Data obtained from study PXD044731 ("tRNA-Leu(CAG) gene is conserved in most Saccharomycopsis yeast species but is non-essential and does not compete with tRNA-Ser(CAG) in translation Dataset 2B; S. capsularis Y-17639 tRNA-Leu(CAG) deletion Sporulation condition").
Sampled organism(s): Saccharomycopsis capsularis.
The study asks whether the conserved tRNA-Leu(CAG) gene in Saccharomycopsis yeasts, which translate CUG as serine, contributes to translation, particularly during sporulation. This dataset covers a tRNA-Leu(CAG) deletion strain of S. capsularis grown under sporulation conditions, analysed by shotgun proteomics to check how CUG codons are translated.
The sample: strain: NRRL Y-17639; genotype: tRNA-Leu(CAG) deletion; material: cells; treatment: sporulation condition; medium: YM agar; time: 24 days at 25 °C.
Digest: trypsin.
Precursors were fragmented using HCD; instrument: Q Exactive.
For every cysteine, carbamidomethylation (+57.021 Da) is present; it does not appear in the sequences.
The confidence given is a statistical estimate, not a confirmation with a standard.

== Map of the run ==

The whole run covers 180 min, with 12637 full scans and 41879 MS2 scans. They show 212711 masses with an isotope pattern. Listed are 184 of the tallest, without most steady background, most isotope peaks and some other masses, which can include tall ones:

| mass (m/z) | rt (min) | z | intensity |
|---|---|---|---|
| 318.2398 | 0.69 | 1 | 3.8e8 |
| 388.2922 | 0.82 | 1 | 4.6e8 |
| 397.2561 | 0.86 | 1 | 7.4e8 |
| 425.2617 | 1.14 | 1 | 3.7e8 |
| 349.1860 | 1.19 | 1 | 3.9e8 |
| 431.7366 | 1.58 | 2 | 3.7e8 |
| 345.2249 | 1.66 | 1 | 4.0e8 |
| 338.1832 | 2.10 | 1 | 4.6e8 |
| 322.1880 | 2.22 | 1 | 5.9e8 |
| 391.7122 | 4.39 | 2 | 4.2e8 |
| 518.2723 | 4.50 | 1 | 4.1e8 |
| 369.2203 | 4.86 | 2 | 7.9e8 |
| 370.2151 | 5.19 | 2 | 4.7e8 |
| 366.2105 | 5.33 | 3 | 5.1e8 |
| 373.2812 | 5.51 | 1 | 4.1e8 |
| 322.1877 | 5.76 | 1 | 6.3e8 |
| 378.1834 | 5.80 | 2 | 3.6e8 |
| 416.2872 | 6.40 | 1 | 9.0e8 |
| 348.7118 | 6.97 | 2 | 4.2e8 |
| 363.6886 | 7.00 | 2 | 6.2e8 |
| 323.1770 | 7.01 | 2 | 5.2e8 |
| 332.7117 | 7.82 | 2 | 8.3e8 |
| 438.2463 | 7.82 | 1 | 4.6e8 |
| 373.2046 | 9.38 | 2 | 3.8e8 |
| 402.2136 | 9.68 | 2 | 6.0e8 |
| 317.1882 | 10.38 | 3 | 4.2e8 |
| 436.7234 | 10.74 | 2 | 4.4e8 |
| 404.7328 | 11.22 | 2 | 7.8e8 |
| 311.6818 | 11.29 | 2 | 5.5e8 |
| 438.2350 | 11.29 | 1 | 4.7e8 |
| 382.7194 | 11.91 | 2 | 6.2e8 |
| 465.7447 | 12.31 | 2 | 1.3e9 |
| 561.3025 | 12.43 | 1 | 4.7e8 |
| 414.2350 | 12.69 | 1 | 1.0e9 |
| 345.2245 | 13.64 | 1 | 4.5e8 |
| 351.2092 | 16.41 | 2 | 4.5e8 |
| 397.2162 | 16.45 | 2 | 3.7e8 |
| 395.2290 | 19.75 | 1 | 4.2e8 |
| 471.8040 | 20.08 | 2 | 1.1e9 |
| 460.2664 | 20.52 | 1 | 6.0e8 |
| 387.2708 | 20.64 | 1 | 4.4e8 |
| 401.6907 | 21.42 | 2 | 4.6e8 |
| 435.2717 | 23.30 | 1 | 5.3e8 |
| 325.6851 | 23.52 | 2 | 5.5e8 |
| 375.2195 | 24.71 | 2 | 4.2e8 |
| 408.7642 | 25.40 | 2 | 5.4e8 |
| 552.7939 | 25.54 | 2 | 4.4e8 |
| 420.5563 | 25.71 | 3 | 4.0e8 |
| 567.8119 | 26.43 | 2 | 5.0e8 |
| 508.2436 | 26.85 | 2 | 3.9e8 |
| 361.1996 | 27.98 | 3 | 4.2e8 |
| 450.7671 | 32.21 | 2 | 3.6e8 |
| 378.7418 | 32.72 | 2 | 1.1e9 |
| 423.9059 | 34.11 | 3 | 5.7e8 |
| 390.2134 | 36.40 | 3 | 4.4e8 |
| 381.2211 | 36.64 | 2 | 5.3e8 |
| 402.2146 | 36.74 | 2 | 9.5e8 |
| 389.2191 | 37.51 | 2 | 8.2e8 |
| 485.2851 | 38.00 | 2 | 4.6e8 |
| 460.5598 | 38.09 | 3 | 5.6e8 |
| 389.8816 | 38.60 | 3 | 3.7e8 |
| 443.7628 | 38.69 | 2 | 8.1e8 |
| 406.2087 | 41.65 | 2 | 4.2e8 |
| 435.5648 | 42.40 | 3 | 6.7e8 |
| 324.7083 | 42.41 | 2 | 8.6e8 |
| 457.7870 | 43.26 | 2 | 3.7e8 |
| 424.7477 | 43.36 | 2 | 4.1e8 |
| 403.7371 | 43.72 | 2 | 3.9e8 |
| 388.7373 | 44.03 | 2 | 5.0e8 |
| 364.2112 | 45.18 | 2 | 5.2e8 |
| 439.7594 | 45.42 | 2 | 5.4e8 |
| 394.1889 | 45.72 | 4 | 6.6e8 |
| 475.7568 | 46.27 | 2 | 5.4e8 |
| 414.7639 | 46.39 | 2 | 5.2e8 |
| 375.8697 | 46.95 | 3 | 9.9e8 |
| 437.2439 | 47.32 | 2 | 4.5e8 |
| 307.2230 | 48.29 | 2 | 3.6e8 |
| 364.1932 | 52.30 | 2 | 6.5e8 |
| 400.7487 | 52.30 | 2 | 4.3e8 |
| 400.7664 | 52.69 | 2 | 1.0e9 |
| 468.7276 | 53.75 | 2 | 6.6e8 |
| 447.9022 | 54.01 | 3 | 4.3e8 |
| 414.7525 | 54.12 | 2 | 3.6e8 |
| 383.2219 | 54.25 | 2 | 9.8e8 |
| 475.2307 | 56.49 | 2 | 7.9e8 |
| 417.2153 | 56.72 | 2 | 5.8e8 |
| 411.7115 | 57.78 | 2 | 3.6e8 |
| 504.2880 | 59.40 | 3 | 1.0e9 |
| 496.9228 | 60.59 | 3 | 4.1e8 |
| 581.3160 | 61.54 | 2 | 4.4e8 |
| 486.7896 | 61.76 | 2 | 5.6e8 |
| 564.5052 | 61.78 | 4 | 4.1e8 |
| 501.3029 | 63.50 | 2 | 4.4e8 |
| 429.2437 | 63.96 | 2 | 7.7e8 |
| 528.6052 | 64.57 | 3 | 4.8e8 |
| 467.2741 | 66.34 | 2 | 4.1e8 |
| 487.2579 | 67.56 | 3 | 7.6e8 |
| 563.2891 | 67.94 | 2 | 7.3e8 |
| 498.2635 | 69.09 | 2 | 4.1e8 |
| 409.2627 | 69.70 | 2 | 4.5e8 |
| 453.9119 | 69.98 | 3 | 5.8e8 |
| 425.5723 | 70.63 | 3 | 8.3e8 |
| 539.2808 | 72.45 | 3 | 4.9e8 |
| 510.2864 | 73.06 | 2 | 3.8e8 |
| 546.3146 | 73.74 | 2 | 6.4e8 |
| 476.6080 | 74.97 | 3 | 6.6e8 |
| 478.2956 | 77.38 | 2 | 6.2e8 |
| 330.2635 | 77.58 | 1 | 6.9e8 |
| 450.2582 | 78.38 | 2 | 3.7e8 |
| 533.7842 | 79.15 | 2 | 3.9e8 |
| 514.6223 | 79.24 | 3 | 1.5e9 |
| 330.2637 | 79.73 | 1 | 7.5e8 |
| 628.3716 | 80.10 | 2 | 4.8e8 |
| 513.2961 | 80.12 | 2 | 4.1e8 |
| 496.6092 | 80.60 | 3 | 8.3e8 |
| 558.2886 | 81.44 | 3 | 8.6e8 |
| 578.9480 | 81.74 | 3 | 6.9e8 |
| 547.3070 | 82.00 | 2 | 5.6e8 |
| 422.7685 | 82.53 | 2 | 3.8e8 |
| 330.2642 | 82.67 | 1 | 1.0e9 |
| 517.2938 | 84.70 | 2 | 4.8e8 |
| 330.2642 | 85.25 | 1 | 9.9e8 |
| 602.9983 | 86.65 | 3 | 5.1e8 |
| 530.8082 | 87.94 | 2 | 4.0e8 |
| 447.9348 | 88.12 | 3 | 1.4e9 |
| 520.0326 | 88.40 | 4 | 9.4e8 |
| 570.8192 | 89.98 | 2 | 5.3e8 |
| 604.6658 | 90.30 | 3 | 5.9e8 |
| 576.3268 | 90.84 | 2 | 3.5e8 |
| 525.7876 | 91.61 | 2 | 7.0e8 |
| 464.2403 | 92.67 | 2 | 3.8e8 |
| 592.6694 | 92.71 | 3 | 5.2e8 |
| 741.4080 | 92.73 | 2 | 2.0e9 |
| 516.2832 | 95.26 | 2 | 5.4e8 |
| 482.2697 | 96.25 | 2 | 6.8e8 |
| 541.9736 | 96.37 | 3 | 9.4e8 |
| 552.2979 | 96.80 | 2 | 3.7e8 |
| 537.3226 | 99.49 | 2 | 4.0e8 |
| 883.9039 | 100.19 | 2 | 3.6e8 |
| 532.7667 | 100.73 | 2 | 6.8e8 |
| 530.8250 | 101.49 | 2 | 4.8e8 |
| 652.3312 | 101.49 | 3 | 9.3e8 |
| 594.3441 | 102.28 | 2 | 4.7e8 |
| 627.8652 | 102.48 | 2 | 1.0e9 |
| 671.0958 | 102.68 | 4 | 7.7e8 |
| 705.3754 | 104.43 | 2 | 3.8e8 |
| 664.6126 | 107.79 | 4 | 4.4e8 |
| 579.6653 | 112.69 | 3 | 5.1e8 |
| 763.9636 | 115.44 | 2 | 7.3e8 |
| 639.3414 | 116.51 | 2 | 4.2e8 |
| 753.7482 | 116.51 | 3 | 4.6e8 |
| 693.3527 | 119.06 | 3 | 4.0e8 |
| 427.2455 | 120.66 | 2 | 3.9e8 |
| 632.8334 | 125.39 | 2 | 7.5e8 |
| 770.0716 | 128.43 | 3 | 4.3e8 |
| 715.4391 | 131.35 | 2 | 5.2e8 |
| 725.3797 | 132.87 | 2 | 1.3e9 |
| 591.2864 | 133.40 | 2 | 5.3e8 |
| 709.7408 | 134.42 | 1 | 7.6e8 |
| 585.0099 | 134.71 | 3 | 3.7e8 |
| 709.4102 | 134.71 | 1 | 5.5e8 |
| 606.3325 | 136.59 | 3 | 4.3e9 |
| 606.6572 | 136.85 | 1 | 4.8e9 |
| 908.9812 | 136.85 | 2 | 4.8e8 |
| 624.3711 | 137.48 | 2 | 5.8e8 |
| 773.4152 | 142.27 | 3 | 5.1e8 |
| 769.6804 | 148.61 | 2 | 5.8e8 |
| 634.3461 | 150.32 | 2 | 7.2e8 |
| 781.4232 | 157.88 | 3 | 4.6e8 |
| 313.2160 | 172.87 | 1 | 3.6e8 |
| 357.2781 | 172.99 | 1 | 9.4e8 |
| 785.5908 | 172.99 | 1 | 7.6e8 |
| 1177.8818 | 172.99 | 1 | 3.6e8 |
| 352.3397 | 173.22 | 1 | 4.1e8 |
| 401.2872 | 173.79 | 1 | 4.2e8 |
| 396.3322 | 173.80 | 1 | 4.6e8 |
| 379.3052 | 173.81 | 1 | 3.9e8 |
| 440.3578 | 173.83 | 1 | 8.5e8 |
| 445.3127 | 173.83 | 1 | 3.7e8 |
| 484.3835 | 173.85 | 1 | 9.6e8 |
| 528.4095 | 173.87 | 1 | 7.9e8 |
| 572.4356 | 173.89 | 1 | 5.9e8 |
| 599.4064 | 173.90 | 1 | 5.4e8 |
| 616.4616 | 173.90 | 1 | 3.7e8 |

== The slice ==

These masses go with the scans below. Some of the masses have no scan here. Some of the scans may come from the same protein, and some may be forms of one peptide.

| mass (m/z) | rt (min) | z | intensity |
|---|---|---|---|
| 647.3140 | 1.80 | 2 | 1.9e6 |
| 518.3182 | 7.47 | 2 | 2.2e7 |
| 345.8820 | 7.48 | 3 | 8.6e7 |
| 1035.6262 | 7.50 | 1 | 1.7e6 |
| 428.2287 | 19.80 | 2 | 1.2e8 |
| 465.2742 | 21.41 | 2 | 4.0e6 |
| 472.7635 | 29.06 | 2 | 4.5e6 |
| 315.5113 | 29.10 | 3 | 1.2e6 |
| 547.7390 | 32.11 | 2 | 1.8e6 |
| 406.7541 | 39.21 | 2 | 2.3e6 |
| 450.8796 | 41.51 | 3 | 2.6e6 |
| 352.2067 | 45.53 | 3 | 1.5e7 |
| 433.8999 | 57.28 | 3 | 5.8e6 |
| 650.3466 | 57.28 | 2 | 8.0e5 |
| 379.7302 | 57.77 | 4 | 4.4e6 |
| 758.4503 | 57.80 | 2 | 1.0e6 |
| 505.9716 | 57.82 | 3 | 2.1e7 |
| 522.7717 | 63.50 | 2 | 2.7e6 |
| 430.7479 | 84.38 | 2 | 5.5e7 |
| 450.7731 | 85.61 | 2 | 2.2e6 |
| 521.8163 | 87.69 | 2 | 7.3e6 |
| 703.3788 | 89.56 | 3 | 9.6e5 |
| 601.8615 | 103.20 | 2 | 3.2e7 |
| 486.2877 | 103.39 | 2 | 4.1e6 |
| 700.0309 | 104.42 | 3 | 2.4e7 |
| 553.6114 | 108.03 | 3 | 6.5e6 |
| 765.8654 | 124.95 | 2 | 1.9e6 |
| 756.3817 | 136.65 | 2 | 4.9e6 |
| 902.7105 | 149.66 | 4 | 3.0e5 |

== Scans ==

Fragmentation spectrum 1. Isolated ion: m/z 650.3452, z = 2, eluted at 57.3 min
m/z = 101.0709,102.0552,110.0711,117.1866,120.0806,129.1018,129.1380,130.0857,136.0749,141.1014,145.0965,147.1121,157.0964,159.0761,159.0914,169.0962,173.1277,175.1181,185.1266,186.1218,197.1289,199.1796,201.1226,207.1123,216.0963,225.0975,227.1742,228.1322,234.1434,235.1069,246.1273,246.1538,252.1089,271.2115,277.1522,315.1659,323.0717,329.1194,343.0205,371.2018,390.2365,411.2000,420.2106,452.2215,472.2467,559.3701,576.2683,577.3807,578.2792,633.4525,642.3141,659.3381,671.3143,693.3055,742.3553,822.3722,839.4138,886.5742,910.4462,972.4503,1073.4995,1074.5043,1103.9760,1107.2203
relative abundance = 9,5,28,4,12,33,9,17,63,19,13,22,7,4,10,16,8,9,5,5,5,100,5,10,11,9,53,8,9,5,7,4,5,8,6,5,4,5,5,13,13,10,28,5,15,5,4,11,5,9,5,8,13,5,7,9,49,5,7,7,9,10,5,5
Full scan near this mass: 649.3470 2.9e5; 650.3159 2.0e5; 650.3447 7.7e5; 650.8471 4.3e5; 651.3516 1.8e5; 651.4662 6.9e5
Interpretation: IIYAPAWNHSK (confidence 0.99)
Ion assignments: a2 (199.1796); immonium Y (136.0749); b2 (227.1742); y7 (839.4138); y1-H2O (129.1018); immonium H (110.0711); y7^2 (420.2106); y1 (147.1121); int AP-CO (141.1014); y1-NH3 (130.0857); int AP (169.0962); y5 (671.3143); y3 (371.2018); b3 (390.2365); int YA-CO (207.1123); y9 M+1 (1074.5043); y7-H2O^2 (411.2000); immonium W (159.0914); int HS (225.0975); y9 (1073.4995); y2 (234.1434); y8 (910.4462); y6 (742.3553); int IY (277.1522); int YA (235.1069); int NH (252.1089); int PAWNHS (693.3055)

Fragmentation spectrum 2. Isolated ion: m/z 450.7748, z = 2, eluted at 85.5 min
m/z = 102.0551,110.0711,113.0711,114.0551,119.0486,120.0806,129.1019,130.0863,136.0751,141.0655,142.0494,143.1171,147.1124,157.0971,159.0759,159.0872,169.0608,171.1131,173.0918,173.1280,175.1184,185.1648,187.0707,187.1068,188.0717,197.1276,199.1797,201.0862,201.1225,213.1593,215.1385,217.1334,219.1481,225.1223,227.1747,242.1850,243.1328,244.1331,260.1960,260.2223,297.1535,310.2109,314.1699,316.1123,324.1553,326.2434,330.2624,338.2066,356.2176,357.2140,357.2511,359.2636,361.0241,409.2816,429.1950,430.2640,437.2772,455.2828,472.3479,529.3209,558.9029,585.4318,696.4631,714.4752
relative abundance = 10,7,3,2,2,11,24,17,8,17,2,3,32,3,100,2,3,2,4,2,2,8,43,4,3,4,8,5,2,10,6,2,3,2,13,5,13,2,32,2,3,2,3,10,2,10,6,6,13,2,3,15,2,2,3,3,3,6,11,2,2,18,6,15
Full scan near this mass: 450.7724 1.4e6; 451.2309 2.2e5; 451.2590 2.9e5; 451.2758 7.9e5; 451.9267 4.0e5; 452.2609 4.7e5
Interpretation: DAELLVLK (confidence 0.99)
Ion assignments: a2 (159.0759); b2 (187.0707); y1 (147.1124); y2 (260.1960); y1-H2O (129.1019); y5 (585.4318); y1-NH3 (130.0863); y6 (714.4752); y3 (359.2636); int ELL (356.2176); int LL (227.1747); int EL (243.1328); y4 (472.3479); b3 (316.1123); immonium E (102.0551); int LV (213.1593); int LLV (326.2434); int LL-CO (199.1797); int LV-CO (185.1648); y6-H2O (696.4631); int ELL-H2O (338.2066); int ELLV (455.2828); int EL-CO (215.1385); y2-H2O (242.1850); int AE (201.0862); int AE-CO (173.0918); b4 (429.1950); b2-H2O (169.0608); b2 M+1 (188.0717); int AEL (314.1699); int EL-H2O (225.1223)

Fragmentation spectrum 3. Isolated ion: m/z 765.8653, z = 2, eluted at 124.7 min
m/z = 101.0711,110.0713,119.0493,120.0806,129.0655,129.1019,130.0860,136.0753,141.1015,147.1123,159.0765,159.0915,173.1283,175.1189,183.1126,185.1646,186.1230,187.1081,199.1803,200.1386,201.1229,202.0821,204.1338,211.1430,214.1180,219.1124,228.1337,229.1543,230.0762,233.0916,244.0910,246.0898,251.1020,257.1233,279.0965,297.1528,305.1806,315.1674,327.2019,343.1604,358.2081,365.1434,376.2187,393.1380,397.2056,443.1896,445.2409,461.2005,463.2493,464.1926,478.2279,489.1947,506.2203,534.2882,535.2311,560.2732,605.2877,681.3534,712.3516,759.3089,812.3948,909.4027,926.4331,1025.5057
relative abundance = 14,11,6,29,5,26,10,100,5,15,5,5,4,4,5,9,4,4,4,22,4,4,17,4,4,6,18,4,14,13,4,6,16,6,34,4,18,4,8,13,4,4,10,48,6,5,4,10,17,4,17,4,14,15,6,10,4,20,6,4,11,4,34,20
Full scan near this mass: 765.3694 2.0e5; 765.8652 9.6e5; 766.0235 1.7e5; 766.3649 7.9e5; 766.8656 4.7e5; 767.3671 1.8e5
Interpretation: YDNLVNMFASATGK (confidence 0.99)
Ion assignments: immonium Y (136.0753); b3 (393.1380); y9 (926.4331); b2 (279.0965); immonium F (120.0806); y1-H2O (129.1019); int NL-CO (200.1386); y10 (1025.5057); y7 (681.3534); int NL (228.1337); y3 (305.1806); y5 (463.2493); a4 (478.2279); y2 (204.1338); a2 (251.1020); y1 (147.1123); y6 (534.2882); b4 (506.2203); int DN (230.0762); int DNL (343.1604); y8 (812.3948); y1-NH3 (130.0860); y4 (376.2187); int NLV (327.2019); int FA (219.1124); int NM (246.0898); int AS (159.0765); y2-NH3 (187.1081); int VN (214.1180); y5-H2O (445.2409); b5 (605.2877); y4-H2O (358.2081); y9-NH3 (909.4027); b4-NH3 (489.1947); int NMFA (464.1926); int DN-CO (202.0821); y2-H2O (186.1230); a3 (365.1434)

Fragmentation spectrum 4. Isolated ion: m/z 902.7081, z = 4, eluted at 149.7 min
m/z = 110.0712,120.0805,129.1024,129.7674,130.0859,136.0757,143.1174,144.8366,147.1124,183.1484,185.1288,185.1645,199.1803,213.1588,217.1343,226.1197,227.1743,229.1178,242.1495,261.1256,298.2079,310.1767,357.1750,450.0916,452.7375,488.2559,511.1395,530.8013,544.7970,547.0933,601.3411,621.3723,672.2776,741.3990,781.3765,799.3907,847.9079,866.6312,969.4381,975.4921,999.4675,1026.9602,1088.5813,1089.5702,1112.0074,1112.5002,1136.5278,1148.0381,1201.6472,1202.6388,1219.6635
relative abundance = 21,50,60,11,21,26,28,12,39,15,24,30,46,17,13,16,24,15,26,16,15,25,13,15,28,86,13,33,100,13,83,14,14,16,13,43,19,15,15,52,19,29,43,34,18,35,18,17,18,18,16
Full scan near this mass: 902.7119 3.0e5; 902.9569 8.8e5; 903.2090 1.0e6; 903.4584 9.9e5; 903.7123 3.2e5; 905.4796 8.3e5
Interpretation: LM[Oxidation]SRPFGVALLIAGIDENGPQLYHAEPSGTFYK (confidence 0.90)
Ion assignments: b10^2 (544.7970); b9^2 (488.2559); b11^2 (601.3411); y1-H2O (129.1024); b9 (975.4921); immonium F (120.0805); int LL-CO (199.1803); y7 (799.3907); b10 (1088.5813); y1 (147.1124); y20^2 M+1 (1112.5002); b21-H2O^2 (1089.5702); y18^2 (1026.9602); b8^2 (452.7375); int QL (242.1495); immonium Y (136.0757); y2 (310.1767); int AL (185.1288); int LL (227.1743); immonium H (110.0712); y1-NH3 (130.0859); y9 (999.4675); y15^2 (847.9079); y10 (1136.5278); y20^2 (1112.0074); b11 (1201.6472); b2 (261.1256); b7-CH4SO (741.3990); int ALL (298.2079); int ID (229.1178); y17^2 (969.4381); y7-H2O (781.3765); int AGID (357.1750)

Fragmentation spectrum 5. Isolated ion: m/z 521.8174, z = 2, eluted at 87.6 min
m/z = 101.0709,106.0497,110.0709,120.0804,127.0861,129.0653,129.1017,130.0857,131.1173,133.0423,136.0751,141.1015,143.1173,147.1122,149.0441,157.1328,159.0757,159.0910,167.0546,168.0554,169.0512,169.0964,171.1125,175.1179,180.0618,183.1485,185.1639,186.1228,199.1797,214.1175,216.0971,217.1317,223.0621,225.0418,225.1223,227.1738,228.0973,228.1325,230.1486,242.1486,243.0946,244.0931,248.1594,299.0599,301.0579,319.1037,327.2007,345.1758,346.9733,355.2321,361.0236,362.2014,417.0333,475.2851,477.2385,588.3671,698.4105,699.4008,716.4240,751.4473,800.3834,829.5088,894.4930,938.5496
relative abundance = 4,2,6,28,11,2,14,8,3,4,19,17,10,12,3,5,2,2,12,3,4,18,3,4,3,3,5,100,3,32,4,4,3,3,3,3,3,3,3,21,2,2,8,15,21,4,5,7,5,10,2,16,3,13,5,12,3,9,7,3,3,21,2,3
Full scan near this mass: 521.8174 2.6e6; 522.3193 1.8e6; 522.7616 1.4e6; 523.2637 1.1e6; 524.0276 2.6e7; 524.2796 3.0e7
Interpretation: NVLQILNTK (confidence 0.99)
Ion assignments: a2 (186.1228); b2 (214.1175); int LQ (242.1486); y7 (829.5088); y3 (362.2014); y1-H2O (129.1017); y4 (475.2851); y1 (147.1122); y5 (588.3671); int LQI (355.2321); y6-NH3 (699.4008); y2 (248.1594); y1-NH3 (130.0857); y6 (716.4240); y3-NH3 (345.1758); b3 (327.2007); int NT (216.0971); immonium Q (101.0709); int LN (228.1325); y2-H2O (230.1486); int IL-CO (199.1797); int IL (227.1738); y6-H2O (698.4105)

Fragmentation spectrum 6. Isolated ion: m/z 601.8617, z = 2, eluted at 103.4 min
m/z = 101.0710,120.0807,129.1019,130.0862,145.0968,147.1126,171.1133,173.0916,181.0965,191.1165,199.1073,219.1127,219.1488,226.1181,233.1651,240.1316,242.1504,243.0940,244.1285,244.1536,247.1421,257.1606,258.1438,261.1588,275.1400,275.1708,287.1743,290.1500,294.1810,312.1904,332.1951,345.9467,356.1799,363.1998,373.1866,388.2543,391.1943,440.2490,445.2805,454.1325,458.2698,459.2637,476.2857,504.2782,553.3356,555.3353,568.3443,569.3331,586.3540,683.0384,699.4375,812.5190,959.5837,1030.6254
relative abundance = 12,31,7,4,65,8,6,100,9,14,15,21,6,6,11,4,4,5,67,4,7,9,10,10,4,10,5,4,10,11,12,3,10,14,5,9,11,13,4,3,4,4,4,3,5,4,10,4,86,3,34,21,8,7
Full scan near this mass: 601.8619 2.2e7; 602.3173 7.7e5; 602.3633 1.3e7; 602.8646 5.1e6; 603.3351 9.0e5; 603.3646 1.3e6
Interpretation: TAAFIIPTLQK (confidence 0.99)
Ion assignments: b2 (173.0916); y5 (586.3540); b3 (244.1285); a2 (145.0968); y6 (699.4375); immonium F (120.0807); int AF (219.1127); y7 (812.5190); int PT (199.1073); int AF-CO (191.1165); a4 (363.1998); int PTLQ (440.2490); immonium Q (101.0710); int AFI (332.1951); int FI-CO (233.1651); b4 (391.1943); int IPT (312.1904); y2 (275.1708); int FI (261.1588); int IPT-H2O (294.1810); y2-NH3 (258.1438); y5-H2O (568.3443); y3 (388.2543); y2-H2O (257.1606); int PT-H2O (181.0965); y8 (959.5837); y1 (147.1126); y9 (1030.6254); y1-H2O (129.1019); int PT-CO (171.1133); b3-H2O (226.1181); b4-H2O (373.1866); int LQ (242.1504); y5-NH3 (569.3331); int AAF (290.1500); int AFII (445.2805); y1-NH3 (130.0862); a5 (476.2857); b5 (504.2782)

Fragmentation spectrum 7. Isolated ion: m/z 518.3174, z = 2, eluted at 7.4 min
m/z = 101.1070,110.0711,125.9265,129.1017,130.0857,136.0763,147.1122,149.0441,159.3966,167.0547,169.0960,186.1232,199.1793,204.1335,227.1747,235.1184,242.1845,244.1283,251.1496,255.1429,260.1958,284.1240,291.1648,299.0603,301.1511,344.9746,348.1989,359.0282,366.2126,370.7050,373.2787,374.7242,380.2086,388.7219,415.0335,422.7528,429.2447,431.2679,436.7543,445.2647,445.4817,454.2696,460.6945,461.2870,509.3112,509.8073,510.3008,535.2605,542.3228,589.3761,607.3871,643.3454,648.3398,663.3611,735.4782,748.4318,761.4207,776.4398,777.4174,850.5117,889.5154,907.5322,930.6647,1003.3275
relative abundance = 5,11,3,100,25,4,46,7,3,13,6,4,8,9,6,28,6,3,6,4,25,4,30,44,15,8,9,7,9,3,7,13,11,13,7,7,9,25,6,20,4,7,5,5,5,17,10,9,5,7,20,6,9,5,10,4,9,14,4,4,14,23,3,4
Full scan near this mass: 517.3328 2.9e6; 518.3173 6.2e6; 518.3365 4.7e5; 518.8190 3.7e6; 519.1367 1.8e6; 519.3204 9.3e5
Interpretation: KGDKPHLLK (confidence 0.99)
Ion assignments: y1-H2O (129.1017); y1 (147.1122); int PH (235.1184); y2 (260.1958); y1-NH3 (130.0857); y8 (907.5322); y5 (607.3871); b8^2 (445.2647); parent-NH3^2 (509.8073); b3 (301.1511); b8 (889.5154); b7 (776.4398); b7^2 (388.7219); b7-NH3^2 (380.2086); immonium H (110.0711); y6 (735.4782); b4 (429.2447); int PHL (348.1989); int LL-CO (199.1793); y3 (373.2787); y8^2 (454.2696); b8-NH3^2 (436.7543); y2-H2O (242.1845); int HL (251.1496); b2-NH3 (169.0960); int LL (227.1747); int PHLL (461.2870); b6 (663.3611); parent-H2O^2 (509.3112); a1 (101.1070); b3-NH3 (284.1240); b2 (186.1232); b5-NH3^2 (255.1429); y7 (850.5117); int DK (244.1283)

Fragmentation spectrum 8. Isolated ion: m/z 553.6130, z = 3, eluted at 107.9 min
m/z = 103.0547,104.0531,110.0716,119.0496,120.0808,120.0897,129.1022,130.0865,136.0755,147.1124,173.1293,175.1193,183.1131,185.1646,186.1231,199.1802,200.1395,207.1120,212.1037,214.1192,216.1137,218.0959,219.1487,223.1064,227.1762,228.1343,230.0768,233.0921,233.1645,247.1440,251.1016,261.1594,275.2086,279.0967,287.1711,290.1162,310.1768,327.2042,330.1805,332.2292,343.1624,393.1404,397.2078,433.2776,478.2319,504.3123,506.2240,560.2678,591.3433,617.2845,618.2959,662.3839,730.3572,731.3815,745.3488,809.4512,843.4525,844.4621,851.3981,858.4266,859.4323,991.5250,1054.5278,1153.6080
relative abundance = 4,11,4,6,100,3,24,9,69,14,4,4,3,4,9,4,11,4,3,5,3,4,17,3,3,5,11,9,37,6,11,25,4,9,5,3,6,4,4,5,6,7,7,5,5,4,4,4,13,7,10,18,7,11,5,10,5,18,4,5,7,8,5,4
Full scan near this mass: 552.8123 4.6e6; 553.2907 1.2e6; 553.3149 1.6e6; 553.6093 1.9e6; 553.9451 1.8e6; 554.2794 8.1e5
Relative to scan 3, the neutral mass is about 128.10 Da heavier. Shared peaks include scan 3's b2, b3, b4 and y1. Moved by the same mass: scan 3's y2 to 332.2292 (y3 here), y3 to 433.2776 (y4 here), y4 to 504.3123 (y5 here), y5 to 591.3433 (y6 here), y6 to 662.3839 (y7 here).
Interpretation: YDNLVNMFASATGKK (confidence 0.99)
Ion assignments: immonium F (120.0808); immonium Y (136.0755); y1-H2O (129.1022); y7 (662.3839); y1 (147.1124); y6 (591.3433); immonium M (104.0531); int DN (230.0768); int NL-CO (200.1395); a2 (251.1016); y8 (809.4512); int GK (186.1231); b2 (279.0967); y1-NH3 (130.0865); b3 (393.1404); int DNL (343.1624); y10 (1054.5278); y3 (332.2292); int NL (228.1343); int VN (214.1192); a4 (478.2319); y4 (433.2776); y6-H2O^2 (287.1711); y5 (504.3123); b4 (506.2240); y2 (275.2086); y11 (1153.6080); int NLV (327.2042)

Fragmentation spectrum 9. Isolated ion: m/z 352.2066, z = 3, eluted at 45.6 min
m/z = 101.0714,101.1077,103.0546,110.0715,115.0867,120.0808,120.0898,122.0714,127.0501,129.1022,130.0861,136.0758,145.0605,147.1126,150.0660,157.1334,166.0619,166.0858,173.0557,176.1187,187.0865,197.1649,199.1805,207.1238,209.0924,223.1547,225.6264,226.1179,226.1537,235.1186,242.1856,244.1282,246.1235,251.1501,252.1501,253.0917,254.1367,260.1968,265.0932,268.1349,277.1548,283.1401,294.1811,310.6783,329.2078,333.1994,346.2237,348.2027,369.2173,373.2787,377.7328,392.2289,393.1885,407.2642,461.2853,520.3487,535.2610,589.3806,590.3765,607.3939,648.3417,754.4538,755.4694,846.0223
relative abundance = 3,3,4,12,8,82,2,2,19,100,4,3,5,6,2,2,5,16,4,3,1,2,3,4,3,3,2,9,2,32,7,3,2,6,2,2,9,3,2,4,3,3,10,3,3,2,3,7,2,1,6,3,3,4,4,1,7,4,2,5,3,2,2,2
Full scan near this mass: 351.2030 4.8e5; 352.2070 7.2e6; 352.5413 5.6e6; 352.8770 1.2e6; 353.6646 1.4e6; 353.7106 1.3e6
Interpretation: GDKPHLLKF (confidence 0.99)
Ion assignments: immonium F (120.0808); y1 (166.0858); immonium H (110.0715); y2 (294.1811); int PHL (348.2027); b5 (535.2610); y6^2 (377.7328); a2 (145.0605); int PHLL (461.2853); int PHLLK (589.3806); b2 (173.0557); y3 (407.2642); b5^2 (268.1349); y5^2 (329.2078); b3-H2O (283.1401); b6 (648.3417); immonium K (101.1077); y2-NH3 (277.1548); y6-NH3^2 (369.2173); y8^3 (333.1994); y6 (754.4538); y4 (520.3487)

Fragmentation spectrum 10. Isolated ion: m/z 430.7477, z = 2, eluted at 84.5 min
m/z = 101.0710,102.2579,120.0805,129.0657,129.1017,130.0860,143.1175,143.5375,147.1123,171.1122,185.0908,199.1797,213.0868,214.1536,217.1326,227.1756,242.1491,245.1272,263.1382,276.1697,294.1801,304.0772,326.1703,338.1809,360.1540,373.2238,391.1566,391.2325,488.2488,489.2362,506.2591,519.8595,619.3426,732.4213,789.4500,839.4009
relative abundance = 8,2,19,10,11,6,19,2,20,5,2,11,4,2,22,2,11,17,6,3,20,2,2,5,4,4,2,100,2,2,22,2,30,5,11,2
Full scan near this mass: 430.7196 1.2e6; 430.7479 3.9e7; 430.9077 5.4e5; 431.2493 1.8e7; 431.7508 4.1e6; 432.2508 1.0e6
Interpretation: AGIIDPFK (confidence 0.99)
Ion assignments: y3 (391.2325); y5 (619.3426); y4 (506.2591); int PF-CO (217.1326); y1 (147.1123); y2 (294.1801); int GI-CO (143.1175); immonium F (120.0805); int PF (245.1272); y1-H2O (129.1017); y7 (789.4500); b3 (242.1491); int II-CO (199.1797); b2 (129.0657); a2 (101.0710); y1-NH3 (130.0860); int GI (171.1122); y6 (732.4213); int DPF (360.1540); int DP (213.0868); y3-H2O (373.2238); y2-H2O (276.1697); int II (227.1756); y4-H2O (488.2488); y4-NH3 (489.2362); int DP-CO (185.0908); int IDP (326.1703); a3 (214.1536)

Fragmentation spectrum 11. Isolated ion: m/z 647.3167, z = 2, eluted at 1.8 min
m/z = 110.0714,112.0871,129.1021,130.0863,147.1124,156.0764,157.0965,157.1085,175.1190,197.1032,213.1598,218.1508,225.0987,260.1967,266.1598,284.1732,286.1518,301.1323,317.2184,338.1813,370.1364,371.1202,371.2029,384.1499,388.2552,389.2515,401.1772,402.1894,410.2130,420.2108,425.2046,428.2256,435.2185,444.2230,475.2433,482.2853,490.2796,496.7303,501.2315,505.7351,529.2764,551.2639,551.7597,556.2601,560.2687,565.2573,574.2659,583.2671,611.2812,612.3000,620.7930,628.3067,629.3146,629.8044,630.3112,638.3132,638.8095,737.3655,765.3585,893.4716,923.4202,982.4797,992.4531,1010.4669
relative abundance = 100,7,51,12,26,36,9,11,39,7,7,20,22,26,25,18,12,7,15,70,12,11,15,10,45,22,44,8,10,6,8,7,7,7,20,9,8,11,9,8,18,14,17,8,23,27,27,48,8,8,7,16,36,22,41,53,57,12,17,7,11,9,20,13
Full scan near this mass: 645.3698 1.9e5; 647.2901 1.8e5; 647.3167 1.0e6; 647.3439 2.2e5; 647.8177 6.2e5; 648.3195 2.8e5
Interpretation: REDLNHTGSHK (confidence 0.99)
Ion assignments: immonium H (110.0714); parent-NH3^2 (638.8095); parent-H2O^2 (638.3132); y1-H2O (129.1021); b3 (401.1772); b10^2 (574.2659); b10-H2O^2 (565.2573); y1 (147.1124); y2-H2O (266.1598); y10-H2O^2 (560.2687); int SH (225.0987); b9-H2O (992.4531); y5 (529.2764); y2 (284.1732); b6 (765.3585); b5 (628.3067); y3 (371.2029); b9 (1010.4669); b2 (286.1518); y1-NH3 (130.0863); a6 (737.3655); b9-H2O^2 (496.7303); b8 (923.4202); y4-H2O (410.2130); b3-NH3 (384.1499); b5-NH3 (611.2812); b9^2 (505.7351); y4 (428.2256); int SH-CO (197.1032); y8 (893.4716); immonium R-NH3 (112.0871)

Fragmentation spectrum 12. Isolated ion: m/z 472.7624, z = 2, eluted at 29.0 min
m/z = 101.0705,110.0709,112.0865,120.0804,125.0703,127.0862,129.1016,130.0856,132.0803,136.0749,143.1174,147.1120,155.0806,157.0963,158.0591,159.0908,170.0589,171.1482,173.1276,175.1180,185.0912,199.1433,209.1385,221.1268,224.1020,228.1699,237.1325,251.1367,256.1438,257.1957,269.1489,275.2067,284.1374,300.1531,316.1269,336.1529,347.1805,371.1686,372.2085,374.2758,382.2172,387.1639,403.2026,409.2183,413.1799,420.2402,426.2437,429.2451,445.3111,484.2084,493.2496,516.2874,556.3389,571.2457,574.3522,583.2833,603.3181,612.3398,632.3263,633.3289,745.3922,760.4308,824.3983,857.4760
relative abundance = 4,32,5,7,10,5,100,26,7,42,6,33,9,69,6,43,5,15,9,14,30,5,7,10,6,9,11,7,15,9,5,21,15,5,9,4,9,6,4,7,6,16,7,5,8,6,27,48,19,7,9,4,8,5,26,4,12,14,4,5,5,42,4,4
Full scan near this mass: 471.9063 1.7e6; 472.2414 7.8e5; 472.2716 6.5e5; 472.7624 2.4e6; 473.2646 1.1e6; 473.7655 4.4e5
Interpretation: SPWEAVKK (confidence 0.99)
Ion assignments: y1-H2O (129.1016); a2 (157.0963); y7^2 (429.2451); immonium W (159.0908); y6 (760.4308); y1 (147.1120); b2 (185.0912); y5 (574.3522); y1-NH3 (130.0856); y2 (275.2067); y4 (445.3111); int WEA (387.1639); int PW (284.1374); int PW-CO (256.1438); y2-H2O (257.1957); int WE (316.1269); int VK (228.1699); int PWE (413.1799); y5-H2O (556.3389); y3 (374.2758); b3 (371.1686); y7-H2O^2 (420.2402); int EAV (300.1531); b5 (571.2457); y6-NH3^2 (372.2085); y7 (857.4760); int PWEAV (583.2833)

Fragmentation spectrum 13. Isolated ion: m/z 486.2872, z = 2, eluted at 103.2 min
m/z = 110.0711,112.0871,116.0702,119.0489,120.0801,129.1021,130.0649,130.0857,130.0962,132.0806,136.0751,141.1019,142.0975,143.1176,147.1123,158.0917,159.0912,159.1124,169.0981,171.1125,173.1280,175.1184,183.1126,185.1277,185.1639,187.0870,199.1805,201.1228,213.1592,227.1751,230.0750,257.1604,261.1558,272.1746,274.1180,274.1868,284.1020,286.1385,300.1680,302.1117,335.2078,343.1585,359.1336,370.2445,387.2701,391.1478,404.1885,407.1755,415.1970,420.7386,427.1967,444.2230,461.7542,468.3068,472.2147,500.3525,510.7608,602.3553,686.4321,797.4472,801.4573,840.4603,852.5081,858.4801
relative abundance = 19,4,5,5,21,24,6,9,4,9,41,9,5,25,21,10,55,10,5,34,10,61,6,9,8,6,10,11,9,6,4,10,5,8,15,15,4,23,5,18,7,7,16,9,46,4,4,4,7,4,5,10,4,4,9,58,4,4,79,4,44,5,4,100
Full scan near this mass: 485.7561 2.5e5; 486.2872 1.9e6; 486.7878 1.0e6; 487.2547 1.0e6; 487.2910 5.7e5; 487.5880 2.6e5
Interpretation: IGDWILVR (confidence 0.99)
Ion assignments: y7 (858.4801); y5 (686.4321); y1 (175.1184); y4 (500.3525); immonium W (159.0912); y3 (387.2701); y6 (801.4573); b2 (171.1125); a2 (143.1176); b3 (286.1385); int DW (302.1117); int GDW (359.1336); y2 (274.1868); int DW-CO (274.1180); y1-NH3 (158.0917); int IL-CO (199.1805); a4 (444.2230); y2-NH3 (257.1604); y3-NH3 (370.2445); b4 (472.2147); int LV (213.1592); int LV-CO (185.1639); int WI-CO (272.1746); y5-NH3^2 (335.2078); int DWI (415.1970); int IL (227.1751); int WI (300.1680); y7-H2O (840.4603); y7-H2O^2 (420.7386); b7 (797.4472); immonium R-NH3 (112.0871)

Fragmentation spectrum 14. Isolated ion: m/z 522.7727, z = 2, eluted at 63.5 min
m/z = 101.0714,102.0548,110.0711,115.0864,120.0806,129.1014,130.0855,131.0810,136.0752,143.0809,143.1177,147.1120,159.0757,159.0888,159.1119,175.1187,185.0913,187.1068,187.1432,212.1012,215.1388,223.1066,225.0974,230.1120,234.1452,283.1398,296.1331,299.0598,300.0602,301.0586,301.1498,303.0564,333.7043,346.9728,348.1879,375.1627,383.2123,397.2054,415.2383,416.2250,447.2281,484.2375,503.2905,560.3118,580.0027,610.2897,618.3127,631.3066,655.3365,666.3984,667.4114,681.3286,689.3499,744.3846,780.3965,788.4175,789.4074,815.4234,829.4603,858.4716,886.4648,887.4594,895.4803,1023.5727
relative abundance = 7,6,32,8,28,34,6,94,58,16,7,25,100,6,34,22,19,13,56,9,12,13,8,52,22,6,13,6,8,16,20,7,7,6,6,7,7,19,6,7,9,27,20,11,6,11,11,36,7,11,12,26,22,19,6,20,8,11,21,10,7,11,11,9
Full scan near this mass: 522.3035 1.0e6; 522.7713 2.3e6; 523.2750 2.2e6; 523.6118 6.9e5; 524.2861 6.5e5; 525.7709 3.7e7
Interpretation: SAAAIFSYSK (confidence 0.99)
Ion assignments: b2 (159.0757); a2 (131.0810); immonium Y (136.0752); b3 (230.1120); y5 (631.3066); y1-H2O (129.1014); immonium F (120.0806); y4 (484.2375); y1 (147.1120); y2 (234.1452); b4 (301.1498); y6 (744.3846); y3 (397.2054); int AA (143.0809); y7 (815.4234); b3-H2O (212.1012); int AA-CO (115.0864); y8 (886.4648); y1-NH3 (130.0855); int IFS (348.1879); b4-H2O (283.1398)

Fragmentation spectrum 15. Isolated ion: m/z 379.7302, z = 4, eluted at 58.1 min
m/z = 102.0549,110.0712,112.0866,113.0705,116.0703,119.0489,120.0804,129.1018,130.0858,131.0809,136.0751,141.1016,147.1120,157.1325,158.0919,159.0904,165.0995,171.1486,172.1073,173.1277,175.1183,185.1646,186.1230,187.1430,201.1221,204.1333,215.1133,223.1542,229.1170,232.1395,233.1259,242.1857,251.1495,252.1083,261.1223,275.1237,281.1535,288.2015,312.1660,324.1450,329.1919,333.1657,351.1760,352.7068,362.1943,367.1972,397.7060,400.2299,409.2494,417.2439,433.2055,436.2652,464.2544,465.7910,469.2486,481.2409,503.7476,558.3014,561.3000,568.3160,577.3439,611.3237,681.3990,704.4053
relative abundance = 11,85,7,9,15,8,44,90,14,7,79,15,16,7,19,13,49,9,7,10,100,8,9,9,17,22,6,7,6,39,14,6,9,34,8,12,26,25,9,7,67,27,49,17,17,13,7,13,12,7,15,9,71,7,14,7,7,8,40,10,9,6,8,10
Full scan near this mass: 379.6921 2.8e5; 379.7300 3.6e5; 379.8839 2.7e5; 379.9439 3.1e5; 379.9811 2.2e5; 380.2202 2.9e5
Interpretation: LKEPVHILVGTPGR (confidence 0.99)
Ion assignments: y1 (175.1183); immonium H (110.0712); y3 (329.1919); y3^2 (165.0995); y2 (232.1395); y1-NH3 (158.0919); b6^2 (352.7068); y5-H2O (469.2486); b7^2 (409.2494); immonium E (102.0549); y6-H2O (568.3160); b6 (704.4053); y3-NH3 (312.1660); y7-H2O (681.3990); b8^2 (465.7910); immonium R-NH3 (112.0866); y2-NH3 (215.1133); b2 (242.1857)

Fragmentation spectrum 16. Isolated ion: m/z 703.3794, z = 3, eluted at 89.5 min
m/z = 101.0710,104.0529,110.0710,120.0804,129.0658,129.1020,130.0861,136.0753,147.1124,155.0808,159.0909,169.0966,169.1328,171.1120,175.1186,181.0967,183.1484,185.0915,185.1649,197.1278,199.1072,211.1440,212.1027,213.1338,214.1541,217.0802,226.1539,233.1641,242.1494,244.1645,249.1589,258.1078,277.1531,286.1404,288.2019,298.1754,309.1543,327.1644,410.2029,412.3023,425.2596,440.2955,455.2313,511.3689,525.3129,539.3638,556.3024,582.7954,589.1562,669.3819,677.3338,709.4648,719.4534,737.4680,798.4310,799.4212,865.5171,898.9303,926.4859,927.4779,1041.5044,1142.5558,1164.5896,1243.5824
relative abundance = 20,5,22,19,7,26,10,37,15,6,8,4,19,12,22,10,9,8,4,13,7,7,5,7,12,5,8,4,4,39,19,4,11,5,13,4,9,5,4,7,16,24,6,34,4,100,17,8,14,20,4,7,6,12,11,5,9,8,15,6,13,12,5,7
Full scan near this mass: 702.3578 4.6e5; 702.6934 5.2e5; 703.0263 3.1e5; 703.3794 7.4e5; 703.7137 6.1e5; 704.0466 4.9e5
Interpretation: RGLLVPTQTTDQELMHIR (confidence 0.99)
Ion assignments: b5 (539.3638); a5 (511.3689); b4 (440.2955); immonium H (110.0710); y1 (175.1186); immonium Q (101.0710); y5 (669.3819); int VP-CO (169.1328); y4 (556.3024); y3 (425.2596); y7 (926.4859); int VP (197.1278); y2 (288.2019); y8 (1041.5044); int GL (171.1120); b7 (737.4680); y9 (1142.5558); y6 (798.4310); int PT-H2O (181.0967); b8 (865.5171); int PTQ-H2O (309.1543); int PT (199.1072); a4 (412.3023); y3^2 (213.1338); a7 (709.4648); b7-H2O (719.4534); y7-NH3^2 (455.2313); int PTQ (327.1644); immonium M (104.0529); int TD (217.0802); int QE (258.1078); b10-H2O^2 (525.3129); y11-H2O^2 (677.3338); int VPT (298.1754)

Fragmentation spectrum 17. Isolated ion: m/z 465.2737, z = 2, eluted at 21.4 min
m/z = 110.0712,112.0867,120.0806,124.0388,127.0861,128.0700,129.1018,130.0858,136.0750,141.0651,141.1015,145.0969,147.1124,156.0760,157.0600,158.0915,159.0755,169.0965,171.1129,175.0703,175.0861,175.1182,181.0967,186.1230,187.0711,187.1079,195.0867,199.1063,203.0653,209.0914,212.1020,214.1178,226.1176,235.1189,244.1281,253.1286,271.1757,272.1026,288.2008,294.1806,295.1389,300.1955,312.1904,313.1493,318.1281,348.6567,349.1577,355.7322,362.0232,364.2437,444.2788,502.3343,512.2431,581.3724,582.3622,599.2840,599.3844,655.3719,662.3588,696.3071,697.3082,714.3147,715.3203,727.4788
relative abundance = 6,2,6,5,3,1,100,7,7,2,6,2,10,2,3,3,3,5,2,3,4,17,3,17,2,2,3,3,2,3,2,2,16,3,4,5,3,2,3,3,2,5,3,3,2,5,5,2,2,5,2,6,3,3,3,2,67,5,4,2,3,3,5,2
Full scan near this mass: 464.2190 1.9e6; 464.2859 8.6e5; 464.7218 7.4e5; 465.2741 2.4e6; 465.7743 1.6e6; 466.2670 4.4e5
Interpretation: SDKPTLIR (confidence 0.80)
Ion assignments: y5 (599.3844); y1 (175.1182); y4 (502.3343); y5^2 (300.1955); y6^2 (364.2437); y2 (288.2008); int PTL-H2O (294.1806); y2-NH3 (271.1757); a2 (175.0703); y5-NH3 (582.3622); int PTL (312.1904); b3-H2O (313.1493); y5-H2O (581.3724); y1-NH3 (158.0915); b2 (203.0653); y6-NH3^2 (355.7322); y6 (727.4788); immonium R-NH3 (112.0867)

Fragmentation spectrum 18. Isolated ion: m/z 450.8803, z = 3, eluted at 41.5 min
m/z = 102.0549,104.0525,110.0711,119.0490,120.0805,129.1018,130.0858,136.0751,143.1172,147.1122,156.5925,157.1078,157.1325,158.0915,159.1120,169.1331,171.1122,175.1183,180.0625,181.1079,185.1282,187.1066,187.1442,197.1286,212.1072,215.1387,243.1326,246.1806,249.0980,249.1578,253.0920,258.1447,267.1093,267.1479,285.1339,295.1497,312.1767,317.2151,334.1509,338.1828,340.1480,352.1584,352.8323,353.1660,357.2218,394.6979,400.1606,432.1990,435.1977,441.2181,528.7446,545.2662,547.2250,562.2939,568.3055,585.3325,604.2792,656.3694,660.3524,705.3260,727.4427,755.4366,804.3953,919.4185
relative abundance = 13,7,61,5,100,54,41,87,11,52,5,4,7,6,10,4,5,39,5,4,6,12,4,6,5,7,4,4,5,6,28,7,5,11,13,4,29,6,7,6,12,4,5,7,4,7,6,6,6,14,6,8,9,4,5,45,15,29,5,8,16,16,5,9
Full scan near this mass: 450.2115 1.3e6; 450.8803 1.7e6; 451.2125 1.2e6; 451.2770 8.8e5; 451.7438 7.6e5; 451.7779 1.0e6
Interpretation: FFHDVTYEHR (confidence 0.99)
Ion assignments: immonium F (120.0805); immonium Y (136.0751); immonium H (110.0711); y1 (175.1183); y2 (312.1767); int HD (253.0920); y4 (604.2792); y3 (441.2181); immonium E (102.0549); int FH (285.1339); a2 (267.1479); b4 (547.2250); y7 (919.4185); y5 (705.3260); y5^2 (353.1660); y1-NH3 (158.0915); b3 (432.1990); y8^2 (528.7446); int FHD (400.1606); int EH-H2O (249.0980); y3-H2O^2 (212.1072); int EH (267.1093); y6 (804.3953); y2^2 (156.5925); y8^3 (352.8323); y2-NH3 (295.1497); y1-H2O (157.1078); int HDV (352.1584)

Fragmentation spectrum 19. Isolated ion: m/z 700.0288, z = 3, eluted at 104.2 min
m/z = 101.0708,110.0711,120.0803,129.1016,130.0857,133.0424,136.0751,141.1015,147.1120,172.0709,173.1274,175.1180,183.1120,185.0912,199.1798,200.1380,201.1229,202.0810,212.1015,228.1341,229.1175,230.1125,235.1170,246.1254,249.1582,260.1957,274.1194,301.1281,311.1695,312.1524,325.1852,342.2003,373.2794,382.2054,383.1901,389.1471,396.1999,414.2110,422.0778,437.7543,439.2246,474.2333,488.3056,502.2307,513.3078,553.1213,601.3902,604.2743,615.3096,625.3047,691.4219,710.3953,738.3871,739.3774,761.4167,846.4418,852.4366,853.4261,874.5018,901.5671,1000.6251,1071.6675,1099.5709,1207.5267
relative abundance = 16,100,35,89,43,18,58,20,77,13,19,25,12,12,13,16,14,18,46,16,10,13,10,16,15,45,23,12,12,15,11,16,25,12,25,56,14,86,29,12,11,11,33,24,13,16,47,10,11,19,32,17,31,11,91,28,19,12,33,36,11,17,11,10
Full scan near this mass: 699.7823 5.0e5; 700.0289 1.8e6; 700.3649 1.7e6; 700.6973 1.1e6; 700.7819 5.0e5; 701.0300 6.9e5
Interpretation: IYHPNINSNGNICLDILK (confidence 0.99)
Ion assignments: immonium H (110.0711); y6 (761.4167); y1-H2O (129.1016); b3 (414.2110); y1 (147.1120); immonium Y (136.0751); int CLD (389.1471); y5 (601.3902); int PN (212.1015); y2 (260.1957); y1-NH3 (130.0857); y4 (488.3056); y7 (874.5018); b6 (738.3871); y3 (373.2794); int ICLD (502.2307); int IC (274.1194); b5 (625.3047); b7 (852.4366); int NS (202.0810); immonium C(cam) (133.0424); a6 (710.3953); int NI (228.1341); int IC-CO (246.1254); int NI-CO (200.1380); int LDI (342.2003); a2 (249.1582); b3-H2O (396.1999); int LD-CO (201.1229); int NG (172.0709); y7^2 (437.7543); int YH (301.1281); int PNI (325.1852); y11-NH3^2 (615.3096); int PNIN (439.2246); b11-NH3^2 (604.2743); int LD (229.1175); int HP (235.1170)

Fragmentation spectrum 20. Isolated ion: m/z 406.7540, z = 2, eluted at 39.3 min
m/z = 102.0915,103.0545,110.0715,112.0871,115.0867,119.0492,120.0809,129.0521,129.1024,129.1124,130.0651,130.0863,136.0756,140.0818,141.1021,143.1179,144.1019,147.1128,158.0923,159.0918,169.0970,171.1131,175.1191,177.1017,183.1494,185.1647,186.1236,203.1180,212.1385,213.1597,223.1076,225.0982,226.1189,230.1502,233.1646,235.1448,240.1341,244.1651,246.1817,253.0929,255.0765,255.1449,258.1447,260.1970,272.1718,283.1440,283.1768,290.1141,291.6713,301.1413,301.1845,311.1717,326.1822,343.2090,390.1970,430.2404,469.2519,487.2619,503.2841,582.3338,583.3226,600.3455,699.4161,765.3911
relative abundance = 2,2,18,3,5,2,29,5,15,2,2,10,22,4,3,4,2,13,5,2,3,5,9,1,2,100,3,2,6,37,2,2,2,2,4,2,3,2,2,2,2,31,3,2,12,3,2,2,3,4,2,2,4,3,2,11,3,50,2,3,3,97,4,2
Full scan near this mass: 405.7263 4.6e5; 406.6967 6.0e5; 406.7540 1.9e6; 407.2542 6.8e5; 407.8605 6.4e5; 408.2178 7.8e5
Interpretation: LVLGSAPR (confidence 0.99)
Ion assignments: a2 (185.1647); y6 (600.3455); y5 (487.2619); b2 (213.1597); y2-NH3 (255.1449); y2 (272.1718); y4 (430.2404); y1 (175.1191); int LG (171.1131); y1-NH3 (158.0923); y7 (699.4161); int LG-CO (143.1179); y3-NH3 (326.1822); int AP (169.0970); y3 (343.2090); y5-H2O (469.2519); int AP-CO (141.1021); int LGS (258.1447); int LGS-H2O (240.1341); y6-NH3 (583.3226); y6-H2O (582.3338); immonium R-NH3 (112.0871); y6-H2O^2 (291.6713); immonium R (129.1124)

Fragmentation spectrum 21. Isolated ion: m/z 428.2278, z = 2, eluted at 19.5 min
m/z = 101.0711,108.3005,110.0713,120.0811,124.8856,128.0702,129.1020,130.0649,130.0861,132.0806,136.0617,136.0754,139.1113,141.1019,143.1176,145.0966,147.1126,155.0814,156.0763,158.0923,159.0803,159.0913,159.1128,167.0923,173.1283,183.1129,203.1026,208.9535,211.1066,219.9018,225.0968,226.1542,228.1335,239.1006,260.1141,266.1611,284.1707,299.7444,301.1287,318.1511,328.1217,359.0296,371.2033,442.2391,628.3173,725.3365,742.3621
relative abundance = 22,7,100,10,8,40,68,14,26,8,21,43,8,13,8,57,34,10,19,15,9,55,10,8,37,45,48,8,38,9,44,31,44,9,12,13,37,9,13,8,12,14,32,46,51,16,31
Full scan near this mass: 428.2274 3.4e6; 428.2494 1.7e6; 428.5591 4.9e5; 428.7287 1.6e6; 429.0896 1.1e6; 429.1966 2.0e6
Interpretation: LNWASHK (confidence 0.99)
Ion assignments: immonium H (110.0713); y1-H2O (129.1020); immonium W (159.0913); y5 (628.3173); y4 (442.2391); b2 (228.1335); int SH (225.0968); b2-NH3 (211.1066); y2 (284.1707); y1 (147.1126); y3 (371.2033); y6 (742.3621); y1-NH3 (130.0861); y6-NH3 (725.3365); int NW (301.1287); y2-H2O (266.1611)

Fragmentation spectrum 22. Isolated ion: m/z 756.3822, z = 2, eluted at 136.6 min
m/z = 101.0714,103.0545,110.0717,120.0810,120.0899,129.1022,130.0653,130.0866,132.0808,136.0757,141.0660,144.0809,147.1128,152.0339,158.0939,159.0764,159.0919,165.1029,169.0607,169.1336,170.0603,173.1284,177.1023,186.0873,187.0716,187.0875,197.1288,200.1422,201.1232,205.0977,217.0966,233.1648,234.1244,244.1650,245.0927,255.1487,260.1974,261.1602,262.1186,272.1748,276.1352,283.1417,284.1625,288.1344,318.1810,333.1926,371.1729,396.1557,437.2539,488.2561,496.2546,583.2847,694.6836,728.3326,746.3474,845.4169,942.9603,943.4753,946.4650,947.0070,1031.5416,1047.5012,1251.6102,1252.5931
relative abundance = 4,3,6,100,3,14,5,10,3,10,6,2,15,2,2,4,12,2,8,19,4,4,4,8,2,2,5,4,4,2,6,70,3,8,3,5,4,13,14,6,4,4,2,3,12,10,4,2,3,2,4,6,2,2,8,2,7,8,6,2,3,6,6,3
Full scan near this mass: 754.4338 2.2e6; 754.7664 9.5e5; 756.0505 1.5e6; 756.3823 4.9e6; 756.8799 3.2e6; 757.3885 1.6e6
Interpretation: FIGFTTVYSYWK (confidence 0.99)
Ion assignments: immonium F (120.0810); a2 (233.1648); y1 (147.1128); y1-H2O (129.1022); b2 (261.1602); immonium W (159.0919); b3 (318.1810); y2 (333.1926); immonium Y (136.0757); y1-NH3 (130.0866); y5 (746.3474); y7 (946.4650); y10 (1251.6102); y4 (583.2847); y8 (1047.5012); y3 (496.2546); int TV (201.1232); int GF-CO (177.1023); int TV-CO (173.1284); int GF (205.0977); y6 (845.4169); y5-H2O (728.3326)

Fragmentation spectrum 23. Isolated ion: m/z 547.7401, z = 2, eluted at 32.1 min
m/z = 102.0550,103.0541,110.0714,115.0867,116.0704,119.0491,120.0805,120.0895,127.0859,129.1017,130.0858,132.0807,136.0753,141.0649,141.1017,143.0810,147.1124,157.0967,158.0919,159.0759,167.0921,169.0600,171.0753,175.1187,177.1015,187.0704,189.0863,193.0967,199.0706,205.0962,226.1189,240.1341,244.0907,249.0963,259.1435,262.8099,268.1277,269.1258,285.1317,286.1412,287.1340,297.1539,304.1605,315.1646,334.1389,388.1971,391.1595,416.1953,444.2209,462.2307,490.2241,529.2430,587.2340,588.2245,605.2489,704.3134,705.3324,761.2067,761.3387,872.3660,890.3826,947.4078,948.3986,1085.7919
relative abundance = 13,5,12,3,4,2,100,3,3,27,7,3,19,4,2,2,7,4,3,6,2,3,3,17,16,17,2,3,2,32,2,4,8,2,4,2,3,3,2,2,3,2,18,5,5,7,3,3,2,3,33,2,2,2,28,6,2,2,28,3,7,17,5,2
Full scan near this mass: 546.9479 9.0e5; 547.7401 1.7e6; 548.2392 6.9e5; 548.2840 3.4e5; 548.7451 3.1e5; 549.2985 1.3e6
Interpretation: FGEGVDGEER (confidence 0.99)
Ion assignments: immonium F (120.0805); b5 (490.2241); b2 (205.0962); b6 (605.2489); y7 (761.3387); int GV-CO (129.1017); y2 (304.1605); y9 (947.4078); y1 (175.1187); int GE (187.0704); a2 (177.1015); immonium E (102.0550); int GEG (244.0907); y8 (890.3826); y6 (704.3134); int GE-CO (159.0759); b3 (334.1389); int GV (157.0967); b4 (391.1595); int GE-H2O (169.0600); y2-NH3 (287.1340); a5 (462.2307); y8-H2O (872.3660); y1-NH3 (158.0919); y5-NH3 (588.2245); y5-H2O (587.2340)

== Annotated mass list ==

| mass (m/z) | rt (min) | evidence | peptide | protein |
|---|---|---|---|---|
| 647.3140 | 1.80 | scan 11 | REDLNHTGSHK | Tryptophan synthase (A0AAV5QL85) |
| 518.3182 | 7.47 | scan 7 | KGDKPHLLK | 60S ribosomal protein L6 (A0AAV5QDS6) |
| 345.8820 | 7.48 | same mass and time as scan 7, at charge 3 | KGDKPHLLK | 60S ribosomal protein L6 (A0AAV5QDS6) |
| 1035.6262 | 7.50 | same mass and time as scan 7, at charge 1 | KGDKPHLLK | 60S ribosomal protein L6 (A0AAV5QDS6) |
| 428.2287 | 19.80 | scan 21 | LNWASHK | Pub1 protein (A0AAV5QLM4) |
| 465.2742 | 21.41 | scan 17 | SDKPTLIR (uncertain) | Transketolase (A0AAV5QIC9), if the peptide is right |
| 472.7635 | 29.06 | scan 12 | SPWEAVKK | Histidine--tRNA ligase, mitochondrial (A0AAV5QT45) |
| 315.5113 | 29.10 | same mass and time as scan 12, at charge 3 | SPWEAVKK | Histidine--tRNA ligase, mitochondrial (A0AAV5QT45) |
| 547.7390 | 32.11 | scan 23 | FGEGVDGEER | Proteasome core particle subunit alpha 5 (A0AAV5QGL2) |
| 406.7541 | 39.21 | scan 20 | LVLGSAPR | ATP-dependent RNA helicase DBP10 (A0AAV5QWC4) |
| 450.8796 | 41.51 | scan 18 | FFHDVTYEHR | Rho family guanine nucleotide exchange factor (A0AAV5QNT5) |
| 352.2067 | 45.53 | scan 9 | GDKPHLLKF | 60S ribosomal protein L6 (A0AAV5QDS6) |
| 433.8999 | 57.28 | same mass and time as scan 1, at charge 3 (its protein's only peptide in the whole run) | IIYAPAWNHSK | Cleavage and polyadenylation specificity factor subunit 2 (A0AAV5QEF3) (rests on one peptide) |
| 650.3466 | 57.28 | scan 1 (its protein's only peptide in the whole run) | IIYAPAWNHSK | Cleavage and polyadenylation specificity factor subunit 2 (A0AAV5QEF3) (rests on one peptide) |
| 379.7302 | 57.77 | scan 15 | LKEPVHILVGTPGR | ATP-dependent RNA helicase DHH1 (A0AAV5QFQ7) |
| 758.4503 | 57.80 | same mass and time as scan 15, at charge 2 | LKEPVHILVGTPGR | ATP-dependent RNA helicase DHH1 (A0AAV5QFQ7) |
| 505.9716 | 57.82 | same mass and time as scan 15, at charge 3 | LKEPVHILVGTPGR | ATP-dependent RNA helicase DHH1 (A0AAV5QFQ7) |
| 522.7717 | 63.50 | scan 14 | SAAAIFSYSK | Lsb3 protein (A0AAV5QGL8) |
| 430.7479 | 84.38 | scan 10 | AGIIDPFK | Chaperone ATPase (A0AAV5QPB2) |
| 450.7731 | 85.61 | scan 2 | DAELLVLK | Proteasome core particle subunit alpha 5 (A0AAV5QGL2) |
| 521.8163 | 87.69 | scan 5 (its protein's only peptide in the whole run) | NVLQILNTK | t-SNARE syntaxin (A0AAV5QIF1) (rests on one peptide) |
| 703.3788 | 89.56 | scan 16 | RGLLVPTQTTDQELMHIR | TIF6 |
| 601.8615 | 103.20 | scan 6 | TAAFIIPTLQK | ATP-dependent RNA helicase DHH1 (A0AAV5QFQ7) |
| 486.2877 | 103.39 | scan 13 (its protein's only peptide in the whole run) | IGDWILVR | RSC subunit protein (A0AAV5QSB9) (rests on one peptide) |
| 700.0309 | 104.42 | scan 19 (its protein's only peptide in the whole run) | IYHPNINSNGNICLDILK | E2 ubiquitin-conjugating enzyme (A0AAV5QFR2) (rests on one peptide) |
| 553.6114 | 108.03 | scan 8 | YDNLVNMFASATGKK | Histidine--tRNA ligase, mitochondrial (A0AAV5QT45) |
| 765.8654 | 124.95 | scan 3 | YDNLVNMFASATGK | Histidine--tRNA ligase, mitochondrial (A0AAV5QT45) |
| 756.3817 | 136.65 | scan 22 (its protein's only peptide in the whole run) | FIGFTTVYSYWK | Histone acetyltransferase type B catalytic subunit (A0AAV5QUW2) (rests on one peptide) |
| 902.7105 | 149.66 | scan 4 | LM[Oxidation]SRPFGVALLIAGIDENGPQLYHAEPSGTFYK | Proteasome core particle subunit alpha 5 (A0AAV5QGL2) |

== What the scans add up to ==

- Scans 2, 4 and 23: 3 peptides of Proteasome core particle subunit alpha 5 (DASC09_014000, A0AAV5QGL2, Saccharomycopsis crataegensis). These scans cover residues 123-165 and 194-201 of its 256 residues.
- Scans 3, 8 and 12: 3 peptides of Histidine--tRNA ligase, mitochondrial (DASC09_049890, A0AAV5QT45, Saccharomycopsis crataegensis). These scans cover residues 222-229 and 359-373 of its 524 residues.
- Scans 6 and 15: 2 peptides of ATP-dependent RNA helicase DHH1 (DASC09_008860, A0AAV5QFQ7, Saccharomycopsis crataegensis). These scans cover residues 81-91 and 145-158 of its 465 residues.
- Scans 7 and 9: 2 peptides of 60S ribosomal protein L6 (DASC09_002280, A0AAV5QDS6, Saccharomycopsis crataegensis). These scans cover residues 169-178 of its 178 residues.